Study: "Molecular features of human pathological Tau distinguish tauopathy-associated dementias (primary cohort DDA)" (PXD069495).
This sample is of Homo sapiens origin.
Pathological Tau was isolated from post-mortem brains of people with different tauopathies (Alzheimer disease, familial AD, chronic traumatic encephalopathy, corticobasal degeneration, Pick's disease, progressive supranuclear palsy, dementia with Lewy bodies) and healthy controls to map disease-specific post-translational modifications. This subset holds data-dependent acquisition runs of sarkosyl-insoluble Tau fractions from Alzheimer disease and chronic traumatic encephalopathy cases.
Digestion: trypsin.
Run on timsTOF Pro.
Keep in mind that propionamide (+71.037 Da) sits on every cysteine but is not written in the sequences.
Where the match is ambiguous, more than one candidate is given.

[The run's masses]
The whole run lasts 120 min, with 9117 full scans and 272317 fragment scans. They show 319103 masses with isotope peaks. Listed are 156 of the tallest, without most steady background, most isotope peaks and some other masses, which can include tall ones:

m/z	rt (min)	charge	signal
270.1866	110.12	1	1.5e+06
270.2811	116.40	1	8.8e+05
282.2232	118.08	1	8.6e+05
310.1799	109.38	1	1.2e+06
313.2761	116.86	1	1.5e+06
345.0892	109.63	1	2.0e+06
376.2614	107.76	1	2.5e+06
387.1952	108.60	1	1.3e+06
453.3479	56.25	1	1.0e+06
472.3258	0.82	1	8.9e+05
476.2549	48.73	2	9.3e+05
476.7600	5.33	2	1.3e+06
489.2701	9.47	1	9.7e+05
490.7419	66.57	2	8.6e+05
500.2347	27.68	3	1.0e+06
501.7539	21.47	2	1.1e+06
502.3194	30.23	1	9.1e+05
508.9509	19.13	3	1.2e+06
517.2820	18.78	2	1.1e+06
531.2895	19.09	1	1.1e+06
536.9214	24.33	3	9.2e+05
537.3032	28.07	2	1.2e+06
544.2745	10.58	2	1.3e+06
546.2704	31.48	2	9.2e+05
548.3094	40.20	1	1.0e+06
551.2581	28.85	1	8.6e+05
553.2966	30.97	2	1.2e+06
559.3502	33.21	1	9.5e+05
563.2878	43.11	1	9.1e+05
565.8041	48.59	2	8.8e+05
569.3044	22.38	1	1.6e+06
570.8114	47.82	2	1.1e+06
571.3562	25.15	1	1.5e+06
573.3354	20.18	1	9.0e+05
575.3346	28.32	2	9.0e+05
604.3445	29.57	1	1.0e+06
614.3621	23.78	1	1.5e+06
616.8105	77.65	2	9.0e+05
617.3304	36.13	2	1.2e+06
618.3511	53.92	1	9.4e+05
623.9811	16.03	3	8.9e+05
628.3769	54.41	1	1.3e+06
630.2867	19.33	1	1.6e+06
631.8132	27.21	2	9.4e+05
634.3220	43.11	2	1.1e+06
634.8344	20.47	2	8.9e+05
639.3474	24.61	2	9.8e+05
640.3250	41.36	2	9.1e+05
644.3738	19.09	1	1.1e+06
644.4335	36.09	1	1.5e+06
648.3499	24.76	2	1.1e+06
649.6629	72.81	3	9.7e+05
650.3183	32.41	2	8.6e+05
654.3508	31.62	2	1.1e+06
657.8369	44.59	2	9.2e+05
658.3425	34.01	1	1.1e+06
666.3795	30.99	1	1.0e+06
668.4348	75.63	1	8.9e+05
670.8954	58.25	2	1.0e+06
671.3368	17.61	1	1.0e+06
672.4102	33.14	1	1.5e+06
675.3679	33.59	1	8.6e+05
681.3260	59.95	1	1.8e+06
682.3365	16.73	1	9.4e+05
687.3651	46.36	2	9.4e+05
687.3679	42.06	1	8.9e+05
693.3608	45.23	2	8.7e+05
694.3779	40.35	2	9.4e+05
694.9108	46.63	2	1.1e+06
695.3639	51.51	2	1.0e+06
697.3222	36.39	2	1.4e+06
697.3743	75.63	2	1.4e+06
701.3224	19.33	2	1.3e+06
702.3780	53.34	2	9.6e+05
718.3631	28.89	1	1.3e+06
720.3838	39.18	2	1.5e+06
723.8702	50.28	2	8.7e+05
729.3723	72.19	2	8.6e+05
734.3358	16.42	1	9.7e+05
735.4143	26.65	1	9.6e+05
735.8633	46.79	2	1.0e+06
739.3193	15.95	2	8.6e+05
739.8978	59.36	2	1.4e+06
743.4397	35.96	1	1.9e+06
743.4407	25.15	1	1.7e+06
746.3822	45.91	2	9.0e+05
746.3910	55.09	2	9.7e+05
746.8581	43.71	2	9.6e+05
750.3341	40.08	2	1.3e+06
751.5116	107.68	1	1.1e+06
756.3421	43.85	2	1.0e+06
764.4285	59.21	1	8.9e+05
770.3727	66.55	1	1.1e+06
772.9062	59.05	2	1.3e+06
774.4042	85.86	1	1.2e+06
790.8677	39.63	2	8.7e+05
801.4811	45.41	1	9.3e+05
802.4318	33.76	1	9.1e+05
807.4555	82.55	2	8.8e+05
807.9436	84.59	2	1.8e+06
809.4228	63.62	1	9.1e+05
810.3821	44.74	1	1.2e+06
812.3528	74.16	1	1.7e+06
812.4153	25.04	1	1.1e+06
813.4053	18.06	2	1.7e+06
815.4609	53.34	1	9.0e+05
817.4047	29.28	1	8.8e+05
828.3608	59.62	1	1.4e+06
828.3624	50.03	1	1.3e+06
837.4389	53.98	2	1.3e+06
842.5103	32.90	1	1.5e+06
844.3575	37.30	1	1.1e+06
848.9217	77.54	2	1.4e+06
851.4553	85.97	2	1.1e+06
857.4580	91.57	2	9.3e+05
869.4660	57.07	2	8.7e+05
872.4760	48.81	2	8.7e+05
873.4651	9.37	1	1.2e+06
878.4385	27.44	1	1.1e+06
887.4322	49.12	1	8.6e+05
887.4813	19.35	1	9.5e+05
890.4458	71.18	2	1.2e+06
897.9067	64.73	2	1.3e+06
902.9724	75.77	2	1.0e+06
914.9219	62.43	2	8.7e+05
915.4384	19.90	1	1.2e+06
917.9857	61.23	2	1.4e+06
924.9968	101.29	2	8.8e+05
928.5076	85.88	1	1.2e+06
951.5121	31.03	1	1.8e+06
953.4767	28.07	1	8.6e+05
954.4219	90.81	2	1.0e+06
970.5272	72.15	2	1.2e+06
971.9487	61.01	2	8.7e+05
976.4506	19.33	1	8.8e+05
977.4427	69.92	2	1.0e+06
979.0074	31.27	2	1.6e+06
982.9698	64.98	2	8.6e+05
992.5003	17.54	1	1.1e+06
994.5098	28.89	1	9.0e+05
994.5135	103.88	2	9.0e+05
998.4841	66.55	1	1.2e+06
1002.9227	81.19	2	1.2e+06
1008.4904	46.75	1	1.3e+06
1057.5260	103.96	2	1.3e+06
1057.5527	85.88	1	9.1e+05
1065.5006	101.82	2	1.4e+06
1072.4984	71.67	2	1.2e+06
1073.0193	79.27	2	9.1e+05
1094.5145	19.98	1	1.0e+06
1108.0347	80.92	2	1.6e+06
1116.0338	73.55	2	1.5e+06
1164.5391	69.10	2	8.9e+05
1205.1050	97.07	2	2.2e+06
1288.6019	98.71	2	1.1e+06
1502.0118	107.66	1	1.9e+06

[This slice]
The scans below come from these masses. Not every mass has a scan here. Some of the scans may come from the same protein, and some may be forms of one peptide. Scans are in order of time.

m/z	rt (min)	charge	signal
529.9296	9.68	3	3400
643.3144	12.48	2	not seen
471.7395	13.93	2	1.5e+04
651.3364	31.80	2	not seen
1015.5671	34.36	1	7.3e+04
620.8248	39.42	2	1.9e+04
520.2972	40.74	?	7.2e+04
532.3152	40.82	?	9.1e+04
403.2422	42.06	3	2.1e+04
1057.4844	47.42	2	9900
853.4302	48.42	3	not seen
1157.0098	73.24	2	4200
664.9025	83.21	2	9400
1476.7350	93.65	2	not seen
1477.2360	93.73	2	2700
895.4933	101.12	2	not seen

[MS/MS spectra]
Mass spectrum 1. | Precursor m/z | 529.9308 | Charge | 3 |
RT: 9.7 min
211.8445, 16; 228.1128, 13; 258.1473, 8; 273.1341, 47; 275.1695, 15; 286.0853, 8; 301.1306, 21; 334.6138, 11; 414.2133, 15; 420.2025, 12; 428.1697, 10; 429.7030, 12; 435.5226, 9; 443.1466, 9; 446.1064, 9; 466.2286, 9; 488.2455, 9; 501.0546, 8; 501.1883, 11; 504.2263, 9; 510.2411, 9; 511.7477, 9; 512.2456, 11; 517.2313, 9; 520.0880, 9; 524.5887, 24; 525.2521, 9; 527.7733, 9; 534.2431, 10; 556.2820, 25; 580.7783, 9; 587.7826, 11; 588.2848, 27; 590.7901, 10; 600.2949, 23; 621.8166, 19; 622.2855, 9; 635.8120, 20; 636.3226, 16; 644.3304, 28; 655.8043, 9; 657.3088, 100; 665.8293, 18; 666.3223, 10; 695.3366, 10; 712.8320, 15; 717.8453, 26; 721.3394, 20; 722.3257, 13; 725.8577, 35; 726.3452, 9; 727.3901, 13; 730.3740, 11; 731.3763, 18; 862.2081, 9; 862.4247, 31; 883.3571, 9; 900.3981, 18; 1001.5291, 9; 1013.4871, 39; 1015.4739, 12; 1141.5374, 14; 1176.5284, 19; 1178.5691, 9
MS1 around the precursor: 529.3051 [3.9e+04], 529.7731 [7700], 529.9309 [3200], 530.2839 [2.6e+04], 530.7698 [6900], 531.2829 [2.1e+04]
Interpretation: HYLCNRPVGSDQK
Chance of being right: 99%
Source protein: Bridge-like lipid transfer protein family member 3B (BLTP3B, A0JNW5)
Explained peaks: 258.1473 (y2-NH3), 273.1341 (a2), 275.1695 (y2), 301.1306 (b2), 414.2133 (b3), 429.7030 (b6²⁺), 517.2313 (y5-NH3), 527.7733 (b8²⁺), 534.2431 (y5), 556.2820 (b9²⁺), 587.7826 (y10²⁺), 590.7901 (b10-H2O²⁺), 635.8120 (y11-NH3²⁺), 644.3304 (y11²⁺), 657.3088 (b11²⁺), 712.8320 (b12-NH3²⁺), 721.3394 (b12²⁺), 725.8577 (y12²⁺), 730.3740 (y7)

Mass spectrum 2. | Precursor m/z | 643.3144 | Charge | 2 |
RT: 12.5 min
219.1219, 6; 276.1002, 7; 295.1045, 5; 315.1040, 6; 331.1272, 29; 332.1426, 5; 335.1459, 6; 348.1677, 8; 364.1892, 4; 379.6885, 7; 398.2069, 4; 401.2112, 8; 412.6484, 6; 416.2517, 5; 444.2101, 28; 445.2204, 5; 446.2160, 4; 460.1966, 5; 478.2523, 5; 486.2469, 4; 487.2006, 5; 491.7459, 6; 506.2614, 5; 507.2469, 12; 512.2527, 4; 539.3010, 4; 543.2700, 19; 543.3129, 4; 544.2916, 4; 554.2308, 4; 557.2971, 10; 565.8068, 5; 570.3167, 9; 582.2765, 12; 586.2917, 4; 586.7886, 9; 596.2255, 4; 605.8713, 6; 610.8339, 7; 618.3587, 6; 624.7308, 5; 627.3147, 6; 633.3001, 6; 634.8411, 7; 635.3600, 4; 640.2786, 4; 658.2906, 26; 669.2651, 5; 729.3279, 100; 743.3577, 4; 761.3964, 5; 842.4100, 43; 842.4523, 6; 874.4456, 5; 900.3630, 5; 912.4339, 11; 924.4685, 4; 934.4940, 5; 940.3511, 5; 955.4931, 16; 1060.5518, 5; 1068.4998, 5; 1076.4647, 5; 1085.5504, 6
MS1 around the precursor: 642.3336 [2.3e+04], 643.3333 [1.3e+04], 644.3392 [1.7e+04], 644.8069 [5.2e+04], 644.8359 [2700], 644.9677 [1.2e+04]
Interpretation: NSELIAN(deam)GSSHR
Chance of being right: 99%
Source protein: Protein furry homolog (FRY, Q5TBA9)
Explained peaks: 331.1272 (b3), 444.2101 (b4), 478.2523 (y9²⁺), 486.2469 (y4), 543.2700 (y5), 557.2971 (b5), 586.2917 (y11²⁺), 640.2786 (y6-H2O), 658.2906 (y6), 729.3279 (y7), 743.3577 (b7), 842.4100 (y8), 955.4931 (y9)

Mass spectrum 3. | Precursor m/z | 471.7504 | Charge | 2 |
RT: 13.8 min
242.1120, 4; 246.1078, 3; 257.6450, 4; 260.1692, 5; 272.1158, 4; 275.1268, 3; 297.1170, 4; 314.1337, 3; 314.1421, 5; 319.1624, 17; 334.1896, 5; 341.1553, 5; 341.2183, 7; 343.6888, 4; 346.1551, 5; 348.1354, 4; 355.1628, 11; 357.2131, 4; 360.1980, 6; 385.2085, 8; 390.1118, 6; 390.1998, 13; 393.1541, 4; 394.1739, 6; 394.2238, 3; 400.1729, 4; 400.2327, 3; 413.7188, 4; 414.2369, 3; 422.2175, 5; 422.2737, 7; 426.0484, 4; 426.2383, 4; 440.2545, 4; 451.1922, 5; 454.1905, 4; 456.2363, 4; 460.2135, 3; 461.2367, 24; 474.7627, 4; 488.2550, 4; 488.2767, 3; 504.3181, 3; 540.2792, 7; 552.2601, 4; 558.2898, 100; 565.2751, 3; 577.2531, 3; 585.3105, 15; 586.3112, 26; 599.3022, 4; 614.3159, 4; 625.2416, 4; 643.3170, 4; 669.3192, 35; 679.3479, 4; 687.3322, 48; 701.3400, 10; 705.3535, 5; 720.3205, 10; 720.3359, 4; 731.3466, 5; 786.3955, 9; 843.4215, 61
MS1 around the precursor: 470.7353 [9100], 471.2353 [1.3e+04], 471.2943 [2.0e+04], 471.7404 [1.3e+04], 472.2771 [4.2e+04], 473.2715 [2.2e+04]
Interpretation: VGVEPAADGK
Chance of being right: 99%
Source protein: Large ribosomal subunit protein eL28 (RPL28, P46779)
Explained peaks: 319.1624 (y3), 355.1628 (internal PAAD), 357.2131 (a4), 385.2085 (b4), 390.1998 (y4), 422.2175 (y9²⁺), 461.2367 (y5), 540.2792 (y6-H2O), 558.2898 (y6), 669.3192 (y7-H2O), 687.3322 (y7), 786.3955 (y8), 843.4215 (y9)

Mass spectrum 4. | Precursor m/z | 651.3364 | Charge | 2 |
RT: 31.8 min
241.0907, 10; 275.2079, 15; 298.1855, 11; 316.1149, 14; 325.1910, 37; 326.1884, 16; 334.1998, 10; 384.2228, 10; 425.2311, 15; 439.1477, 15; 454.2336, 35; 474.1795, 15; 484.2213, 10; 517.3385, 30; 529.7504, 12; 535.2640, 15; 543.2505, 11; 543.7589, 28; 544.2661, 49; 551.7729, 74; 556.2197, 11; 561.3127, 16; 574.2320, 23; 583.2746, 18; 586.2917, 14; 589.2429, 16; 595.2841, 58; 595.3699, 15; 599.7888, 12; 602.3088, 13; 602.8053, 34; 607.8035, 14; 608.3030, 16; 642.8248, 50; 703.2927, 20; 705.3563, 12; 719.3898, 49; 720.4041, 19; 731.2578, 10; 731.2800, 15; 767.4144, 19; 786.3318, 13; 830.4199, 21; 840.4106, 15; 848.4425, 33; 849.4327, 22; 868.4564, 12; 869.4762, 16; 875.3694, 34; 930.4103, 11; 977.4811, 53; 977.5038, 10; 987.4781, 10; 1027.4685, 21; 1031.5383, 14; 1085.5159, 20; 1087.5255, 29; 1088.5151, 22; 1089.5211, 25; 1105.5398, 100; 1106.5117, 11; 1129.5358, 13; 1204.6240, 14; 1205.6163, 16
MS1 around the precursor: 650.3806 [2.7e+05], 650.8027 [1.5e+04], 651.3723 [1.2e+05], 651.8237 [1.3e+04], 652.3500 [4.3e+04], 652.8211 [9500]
Interpretation: PVQEESDLEKK
Chance of being right: 99%
Source protein: Cytoplasmic dynein 1 intermediate chain 2 (DYNC1I2, Q13409)
Explained peaks: 275.2079 (y2), 325.1910 (b3), 454.2336 (b4), 517.3385 (y4), 544.2661 (y9-H2O²⁺), 583.2746 (b5), 602.8053 (y10²⁺), 642.8248 (precursor-NH3²⁺), 719.3898 (y6), 830.4199 (y7-H2O), 848.4425 (y7), 977.4811 (y8), 1027.4685 (b9), 1087.5255 (y9-H2O), 1088.5151 (y9-NH3), 1089.5211 (y9-NH3 13C), 1105.5398 (y9), 1204.6240 (y10)

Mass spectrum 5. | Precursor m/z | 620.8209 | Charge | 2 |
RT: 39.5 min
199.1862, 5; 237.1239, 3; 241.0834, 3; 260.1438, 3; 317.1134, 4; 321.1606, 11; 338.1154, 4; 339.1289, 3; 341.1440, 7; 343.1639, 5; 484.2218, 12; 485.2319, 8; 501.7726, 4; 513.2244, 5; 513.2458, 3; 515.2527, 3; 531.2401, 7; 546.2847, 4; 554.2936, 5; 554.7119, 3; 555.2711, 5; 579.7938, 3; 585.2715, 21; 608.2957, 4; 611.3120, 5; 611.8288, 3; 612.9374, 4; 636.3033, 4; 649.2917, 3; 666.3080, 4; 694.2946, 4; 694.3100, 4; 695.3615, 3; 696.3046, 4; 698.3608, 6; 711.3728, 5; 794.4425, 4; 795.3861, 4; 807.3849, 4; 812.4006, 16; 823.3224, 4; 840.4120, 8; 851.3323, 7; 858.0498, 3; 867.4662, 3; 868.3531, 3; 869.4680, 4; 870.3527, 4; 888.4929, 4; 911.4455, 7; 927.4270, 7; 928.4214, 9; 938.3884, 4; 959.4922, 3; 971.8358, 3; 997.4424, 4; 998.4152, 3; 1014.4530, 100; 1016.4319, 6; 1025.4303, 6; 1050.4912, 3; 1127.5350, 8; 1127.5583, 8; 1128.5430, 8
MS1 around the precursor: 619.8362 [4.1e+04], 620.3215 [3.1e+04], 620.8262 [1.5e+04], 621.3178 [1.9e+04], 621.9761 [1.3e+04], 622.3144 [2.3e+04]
Interpretation: IISDNLTYCK
Chance of being right: 99%
Source protein: Nucleolar protein 58 (NOP58, Q9Y2X3)
Explained peaks: 321.1606 (y2), 338.1154 (internal YC), 343.1639 (internal DNL), 484.2218 (y3), 555.2711 (y9-H2O²⁺), 585.2715 (y4), 698.3608 (y5), 795.3861 (y6-NH3), 812.4006 (y6), 927.4270 (y7), 997.4424 (y8-NH3), 1014.4530 (y8), 1127.5350 (y9), 1128.5430 (y9 13C)

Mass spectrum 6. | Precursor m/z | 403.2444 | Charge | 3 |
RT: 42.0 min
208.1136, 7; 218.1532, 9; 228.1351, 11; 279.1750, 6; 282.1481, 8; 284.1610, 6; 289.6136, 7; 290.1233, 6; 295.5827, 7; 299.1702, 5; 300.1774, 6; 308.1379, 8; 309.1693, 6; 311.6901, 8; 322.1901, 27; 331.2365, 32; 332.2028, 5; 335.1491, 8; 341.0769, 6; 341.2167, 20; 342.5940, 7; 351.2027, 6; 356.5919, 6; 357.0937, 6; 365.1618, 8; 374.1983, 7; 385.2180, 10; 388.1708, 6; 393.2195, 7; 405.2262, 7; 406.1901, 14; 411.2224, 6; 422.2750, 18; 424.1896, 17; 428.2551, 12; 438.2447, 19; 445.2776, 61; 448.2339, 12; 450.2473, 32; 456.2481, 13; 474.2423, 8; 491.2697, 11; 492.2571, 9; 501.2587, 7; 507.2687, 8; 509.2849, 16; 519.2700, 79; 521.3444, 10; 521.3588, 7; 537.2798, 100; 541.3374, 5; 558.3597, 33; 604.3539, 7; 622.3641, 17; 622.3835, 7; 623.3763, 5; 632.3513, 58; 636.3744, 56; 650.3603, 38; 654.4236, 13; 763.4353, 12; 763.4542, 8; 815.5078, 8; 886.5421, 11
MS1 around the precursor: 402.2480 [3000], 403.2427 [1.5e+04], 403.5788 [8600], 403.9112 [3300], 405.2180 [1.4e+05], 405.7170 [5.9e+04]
Interpretation: IAHAGSLLNLAK
Chance of being right: 99%
Source protein: Nucleolar protein 58 (NOP58, Q9Y2X3)
Explained peaks: 218.1532 (y2), 228.1351 (internal LN), 322.1901 (b3), 331.2365 (y3), 393.2195 (b4), 428.2551 (y4-NH3), 445.2776 (y4), 450.2473 (b5), 509.2849 (a6), 519.2700 (b6-H2O), 537.2798 (b6), 541.3374 (y5-NH3), 558.3597 (y5), 632.3513 (b7-H2O), 650.3603 (b7), 654.4236 (y6-NH3), 763.4542 (b8), 815.5078 (y8), 886.5421 (y9)

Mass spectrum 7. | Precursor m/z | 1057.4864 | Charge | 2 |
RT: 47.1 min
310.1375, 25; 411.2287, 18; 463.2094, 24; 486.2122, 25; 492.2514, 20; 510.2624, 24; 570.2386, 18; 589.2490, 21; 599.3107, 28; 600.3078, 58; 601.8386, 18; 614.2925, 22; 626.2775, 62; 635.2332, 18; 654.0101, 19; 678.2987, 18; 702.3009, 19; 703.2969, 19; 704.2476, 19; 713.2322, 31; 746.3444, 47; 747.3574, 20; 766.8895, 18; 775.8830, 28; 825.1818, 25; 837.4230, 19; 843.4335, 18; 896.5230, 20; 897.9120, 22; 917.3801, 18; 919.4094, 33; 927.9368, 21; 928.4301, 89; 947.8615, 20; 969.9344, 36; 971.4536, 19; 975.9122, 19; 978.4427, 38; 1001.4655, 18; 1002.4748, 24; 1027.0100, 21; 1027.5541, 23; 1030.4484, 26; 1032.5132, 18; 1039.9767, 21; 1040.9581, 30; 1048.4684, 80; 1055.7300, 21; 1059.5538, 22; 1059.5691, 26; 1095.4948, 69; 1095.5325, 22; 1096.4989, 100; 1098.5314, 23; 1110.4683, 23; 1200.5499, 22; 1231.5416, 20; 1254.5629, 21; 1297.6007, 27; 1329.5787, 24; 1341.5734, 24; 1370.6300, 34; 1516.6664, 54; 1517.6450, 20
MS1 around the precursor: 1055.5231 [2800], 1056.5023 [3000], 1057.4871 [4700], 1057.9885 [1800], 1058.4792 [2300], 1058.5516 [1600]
Interpretation: ASTPEIM(ox)ATTPDGTVSYDNK
Chance of being right: 90%
Source protein: Protein furry homolog (FRY, Q5TBA9)
Explained peaks: 486.2122 (b5), 599.3107 (b6), 626.2775 (y5), 746.3444 (b7), 919.4094 (y17-NH3²⁺), 927.9368 (y17²⁺), 969.9344 (y18-NH3²⁺), 978.4427 (y18²⁺), 1001.4655 (b10-H2O), 1048.4684 (precursor-H2O²⁺), 1095.4948 (y10), 1098.5314 (b11-H2O), 1231.5416 (b12), 1297.6007 (y12)

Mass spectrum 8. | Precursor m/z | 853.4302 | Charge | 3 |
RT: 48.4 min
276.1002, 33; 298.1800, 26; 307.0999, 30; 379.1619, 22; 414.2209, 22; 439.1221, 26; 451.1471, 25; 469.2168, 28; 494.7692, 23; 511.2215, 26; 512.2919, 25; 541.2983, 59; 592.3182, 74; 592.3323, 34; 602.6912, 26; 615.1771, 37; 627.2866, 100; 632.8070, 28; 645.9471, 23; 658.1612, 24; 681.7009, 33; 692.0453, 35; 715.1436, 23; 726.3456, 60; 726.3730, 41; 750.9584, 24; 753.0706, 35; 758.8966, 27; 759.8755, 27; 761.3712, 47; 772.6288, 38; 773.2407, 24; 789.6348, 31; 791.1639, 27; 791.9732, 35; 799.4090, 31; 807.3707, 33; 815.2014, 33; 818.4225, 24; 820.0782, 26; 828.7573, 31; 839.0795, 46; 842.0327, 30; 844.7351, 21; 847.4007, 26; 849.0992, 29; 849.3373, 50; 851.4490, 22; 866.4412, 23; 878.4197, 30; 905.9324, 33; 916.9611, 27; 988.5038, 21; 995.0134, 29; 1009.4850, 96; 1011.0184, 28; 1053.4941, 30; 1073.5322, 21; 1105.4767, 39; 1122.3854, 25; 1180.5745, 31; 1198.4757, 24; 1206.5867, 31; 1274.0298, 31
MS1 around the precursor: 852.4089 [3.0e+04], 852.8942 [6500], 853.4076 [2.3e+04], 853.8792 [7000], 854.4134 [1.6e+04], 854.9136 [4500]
Interpretation: TPLSAAAHTHPVYCVNVVGTQNAH
Chance of being right: 50%
Source protein: Cytoplasmic dynein 1 intermediate chain 2 (DYNC1I2, Q13409) (or a close relative), if the peptide is right
Explained peaks: 469.2168 (y4), 541.2983 (b6), 592.3182 (b12²⁺), 627.2866 (y6), 726.3456 (y7), 916.9611 (b17²⁺), 995.0134 (b19²⁺), 1009.4850 (y18²⁺), 1180.5745 (y22²⁺)

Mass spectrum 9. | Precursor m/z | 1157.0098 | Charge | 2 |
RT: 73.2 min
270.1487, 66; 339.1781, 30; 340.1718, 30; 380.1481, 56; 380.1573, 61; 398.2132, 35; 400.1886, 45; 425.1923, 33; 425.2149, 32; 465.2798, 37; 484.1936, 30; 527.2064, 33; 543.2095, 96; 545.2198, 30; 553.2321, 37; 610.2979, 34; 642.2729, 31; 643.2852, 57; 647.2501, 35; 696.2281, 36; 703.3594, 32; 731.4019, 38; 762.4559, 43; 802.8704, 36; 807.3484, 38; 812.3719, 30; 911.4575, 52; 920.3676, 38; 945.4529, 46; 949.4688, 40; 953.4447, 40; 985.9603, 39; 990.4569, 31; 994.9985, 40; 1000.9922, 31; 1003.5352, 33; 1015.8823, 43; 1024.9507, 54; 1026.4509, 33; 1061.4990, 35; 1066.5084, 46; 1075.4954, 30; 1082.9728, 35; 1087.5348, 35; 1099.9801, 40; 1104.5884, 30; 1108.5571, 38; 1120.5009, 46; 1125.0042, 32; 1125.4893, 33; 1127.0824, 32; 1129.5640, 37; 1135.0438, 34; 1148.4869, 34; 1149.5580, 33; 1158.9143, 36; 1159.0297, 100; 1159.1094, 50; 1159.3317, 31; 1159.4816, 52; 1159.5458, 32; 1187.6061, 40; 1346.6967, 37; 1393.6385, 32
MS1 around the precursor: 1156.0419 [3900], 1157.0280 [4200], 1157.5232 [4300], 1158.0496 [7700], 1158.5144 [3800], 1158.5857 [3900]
Interpretation: NNKPLYSFEDNADYVYDVM(ox)
Chance of being right: 65%
Source protein: Cytoplasmic dynein 1 intermediate chain 2 (DYNC1I2, Q13409), if the peptide is right
Explained peaks: 339.1781 (b3-H2O), 380.1481 (y3), 543.2095 (y4), 642.2729 (y5), 920.3676 (y7), 1024.9507 (b17²⁺), 1099.9801 (y18²⁺), 1125.0042 (precursor-CH4SO²⁺), 1148.4869 (precursor-NH3²⁺), 1393.6385 (b12)

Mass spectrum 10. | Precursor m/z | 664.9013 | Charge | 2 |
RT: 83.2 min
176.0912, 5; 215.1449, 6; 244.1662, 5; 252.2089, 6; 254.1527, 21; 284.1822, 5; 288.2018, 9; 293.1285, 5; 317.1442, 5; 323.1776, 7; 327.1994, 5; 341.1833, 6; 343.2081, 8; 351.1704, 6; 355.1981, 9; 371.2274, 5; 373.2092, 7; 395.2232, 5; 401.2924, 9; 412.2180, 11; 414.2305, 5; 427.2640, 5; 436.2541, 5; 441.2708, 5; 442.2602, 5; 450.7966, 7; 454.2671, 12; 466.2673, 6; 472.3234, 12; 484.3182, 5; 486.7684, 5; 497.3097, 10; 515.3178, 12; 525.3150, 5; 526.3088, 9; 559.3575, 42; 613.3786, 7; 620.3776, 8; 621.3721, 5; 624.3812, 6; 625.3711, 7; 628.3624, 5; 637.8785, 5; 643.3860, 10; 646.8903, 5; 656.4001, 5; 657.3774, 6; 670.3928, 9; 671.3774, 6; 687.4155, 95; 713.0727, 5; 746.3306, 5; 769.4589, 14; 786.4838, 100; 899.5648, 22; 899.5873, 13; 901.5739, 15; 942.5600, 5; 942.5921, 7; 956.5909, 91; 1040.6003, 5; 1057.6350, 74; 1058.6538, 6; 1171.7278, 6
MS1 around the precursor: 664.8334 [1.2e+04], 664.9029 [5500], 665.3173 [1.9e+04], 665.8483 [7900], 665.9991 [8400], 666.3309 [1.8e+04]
Interpretation: MAAIRRASAILR
Chance of being right: 98%
Source protein: Large ribosomal subunit protein eL28 (RPL28, P46779)
Explained peaks: 288.2018 (y2), 401.2924 (y3), 472.3234 (y4), 559.3575 (y5), 613.3786 (y6-NH3), 656.4001 (precursor-NH3²⁺), 769.4589 (y7-NH3), 786.4838 (y7), 942.5921 (y8)

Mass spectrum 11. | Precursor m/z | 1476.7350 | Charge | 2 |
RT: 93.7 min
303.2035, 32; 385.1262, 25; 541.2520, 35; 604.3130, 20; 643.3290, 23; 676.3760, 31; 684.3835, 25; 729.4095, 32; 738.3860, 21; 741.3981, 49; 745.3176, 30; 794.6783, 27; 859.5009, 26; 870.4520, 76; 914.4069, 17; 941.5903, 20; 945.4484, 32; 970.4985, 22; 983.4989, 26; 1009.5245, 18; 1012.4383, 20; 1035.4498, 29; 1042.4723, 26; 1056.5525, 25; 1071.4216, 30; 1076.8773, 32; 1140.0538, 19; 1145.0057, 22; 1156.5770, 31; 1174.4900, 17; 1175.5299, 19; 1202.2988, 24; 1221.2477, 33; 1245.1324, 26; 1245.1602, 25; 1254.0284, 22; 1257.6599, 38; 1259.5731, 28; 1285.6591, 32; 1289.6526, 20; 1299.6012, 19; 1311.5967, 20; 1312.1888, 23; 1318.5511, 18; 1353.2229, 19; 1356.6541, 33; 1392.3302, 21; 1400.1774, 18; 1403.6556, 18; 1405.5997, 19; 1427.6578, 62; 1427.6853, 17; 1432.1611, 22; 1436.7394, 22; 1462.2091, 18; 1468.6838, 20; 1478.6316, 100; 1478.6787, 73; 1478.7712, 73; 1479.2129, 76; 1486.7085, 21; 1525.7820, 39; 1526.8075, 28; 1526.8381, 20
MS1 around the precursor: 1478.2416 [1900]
Interpretation: LDLWNLNNDTEVPTASISVEGNPALNR
Chance of being right: 60%
Source protein: Cytoplasmic dynein 1 intermediate chain 2 (DYNC1I2, Q13409), if the peptide is right
Explained peaks: 684.3835 (y6), 738.3860 (b6-NH3), 741.3981 (y7), 870.4520 (y8), 983.4989 (b8), 1056.5525 (y10), 1311.5967 (b11-NH3), 1427.6853 (b12), 1525.7820 (y15)

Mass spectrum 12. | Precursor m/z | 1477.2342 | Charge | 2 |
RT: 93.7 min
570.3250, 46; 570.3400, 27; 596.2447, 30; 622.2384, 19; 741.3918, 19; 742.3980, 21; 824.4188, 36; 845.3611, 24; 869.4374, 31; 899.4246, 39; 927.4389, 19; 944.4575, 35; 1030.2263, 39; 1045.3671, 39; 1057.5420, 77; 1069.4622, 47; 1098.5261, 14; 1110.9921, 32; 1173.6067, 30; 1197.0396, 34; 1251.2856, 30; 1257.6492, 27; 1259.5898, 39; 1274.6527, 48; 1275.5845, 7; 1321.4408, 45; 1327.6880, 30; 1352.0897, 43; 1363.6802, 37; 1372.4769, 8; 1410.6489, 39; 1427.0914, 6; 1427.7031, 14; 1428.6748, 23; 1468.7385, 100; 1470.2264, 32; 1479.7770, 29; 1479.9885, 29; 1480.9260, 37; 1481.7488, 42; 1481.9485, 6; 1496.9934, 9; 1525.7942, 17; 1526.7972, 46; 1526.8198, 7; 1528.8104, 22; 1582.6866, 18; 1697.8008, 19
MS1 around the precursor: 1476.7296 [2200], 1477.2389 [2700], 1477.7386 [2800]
Interpretation: LDLWNLNNDTEVPTASISVEGN(deam)PALNR
Chance of being right: 80%
Other contenders: LDLWNLNNDTEVPTASISVEGNPALN(deam)R 5%
Localization is not certain.
Source protein: Cytoplasmic dynein 1 intermediate chain 2 (DYNC1I2, Q13409)
Explained peaks under the best match: 570.3400 (y5), 742.3980 (y7), 869.4374 (b7), 1057.5420 (y10), 1098.5261 (b9), 1257.6492 (y12), 1410.6489 (b12-NH3), 1427.7031 (b12), 1468.7385 (precursor-NH3²⁺), 1526.7972 (y15)

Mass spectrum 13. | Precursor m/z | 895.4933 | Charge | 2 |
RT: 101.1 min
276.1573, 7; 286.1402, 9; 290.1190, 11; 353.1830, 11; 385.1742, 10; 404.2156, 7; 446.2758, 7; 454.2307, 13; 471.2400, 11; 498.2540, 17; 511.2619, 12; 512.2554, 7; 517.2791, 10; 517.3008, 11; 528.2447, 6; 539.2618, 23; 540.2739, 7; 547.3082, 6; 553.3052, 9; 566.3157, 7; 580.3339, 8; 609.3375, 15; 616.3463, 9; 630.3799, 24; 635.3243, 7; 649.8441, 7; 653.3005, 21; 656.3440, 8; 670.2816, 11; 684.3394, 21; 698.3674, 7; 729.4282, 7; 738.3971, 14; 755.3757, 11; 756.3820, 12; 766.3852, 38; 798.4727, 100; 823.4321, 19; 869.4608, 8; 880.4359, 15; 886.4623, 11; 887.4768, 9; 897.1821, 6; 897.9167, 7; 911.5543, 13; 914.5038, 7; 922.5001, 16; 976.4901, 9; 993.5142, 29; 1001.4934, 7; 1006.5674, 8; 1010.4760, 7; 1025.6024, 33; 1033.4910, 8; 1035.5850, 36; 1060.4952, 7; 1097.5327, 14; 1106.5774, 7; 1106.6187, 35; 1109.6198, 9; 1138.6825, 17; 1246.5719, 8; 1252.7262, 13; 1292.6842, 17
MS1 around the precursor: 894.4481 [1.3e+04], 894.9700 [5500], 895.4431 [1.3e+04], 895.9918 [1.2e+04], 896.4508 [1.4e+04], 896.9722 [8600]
Interpretation: TADPLWALVDVYGLTR
Chance of being right: 90%
Source protein: E3 ubiquitin-protein ligase NEURL1 (NEURL1, O76050)
Explained peaks: 385.1742 (b4), 446.2758 (y4), 498.2540 (b5), 609.3375 (y5), 656.3440 (a6), 684.3394 (b6), 755.3757 (b7), 823.4321 (y7), 886.4623 (precursor-H2O²⁺), 922.5001 (y8), 1035.5850 (y9), 1106.6187 (y10), 1292.6842 (y11)

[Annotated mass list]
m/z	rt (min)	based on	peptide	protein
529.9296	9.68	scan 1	HYLCNRPVGSDQK	BLTP3B
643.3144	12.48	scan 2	NSELIAN(deam)GSSHR	FRY
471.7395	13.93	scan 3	VGVEPAADGK	RPL28
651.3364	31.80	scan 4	PVQEESDLEKK	DYNC1I2
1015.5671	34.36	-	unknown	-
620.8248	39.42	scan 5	IISDNLTYCK	NOP58
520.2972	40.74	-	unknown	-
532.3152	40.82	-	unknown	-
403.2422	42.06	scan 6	IAHAGSLLNLAK	NOP58
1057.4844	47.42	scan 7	ASTPEIM(ox)ATTPDGTVSYDNK	FRY
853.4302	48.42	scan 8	TPLSAAAHTHPVYCVNVVGTQNAH (uncertain)	DYNC1I2 (or a close relative), if the peptide is right
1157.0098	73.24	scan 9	NNKPLYSFEDNADYVYDVM(ox) (uncertain)	DYNC1I2, if the peptide is right
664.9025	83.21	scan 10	MAAIRRASAILR	RPL28
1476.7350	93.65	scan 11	LDLWNLNNDTEVPTASISVEGNPALNR (uncertain)	DYNC1I2, if the peptide is right
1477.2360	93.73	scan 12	LDLWNLNNDTEVPTASISVEGN(deam)PALNR (site uncertain)	DYNC1I2
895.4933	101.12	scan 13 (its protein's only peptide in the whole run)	TADPLWALVDVYGLTR	NEURL1 (rests on one peptide)

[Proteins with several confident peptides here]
- Scans 2 and 7: 2 peptides of Protein furry homolog (FRY, Q5TBA9). These scans cover residues 715-726 and 938-957 of its 3013 residues.
- Scans 3 and 10: 2 peptides of Large ribosomal subunit protein eL28 (RPL28, P46779). These scans cover residues 49-58 and 108-119 of its 137 residues.
- Scans 4 and 12: 2 peptides of Cytoplasmic dynein 1 intermediate chain 2 (DYNC1I2, Q13409). These scans cover residues 46-56 and 549-575 of its 638 residues. Scans 8, 9 and 11 may belong here too.
- Scans 5 and 6: 2 peptides of Nucleolar protein 58 (NOP58, Q9Y2X3). These scans cover residues 197-206 and 299-310 of its 529 residues.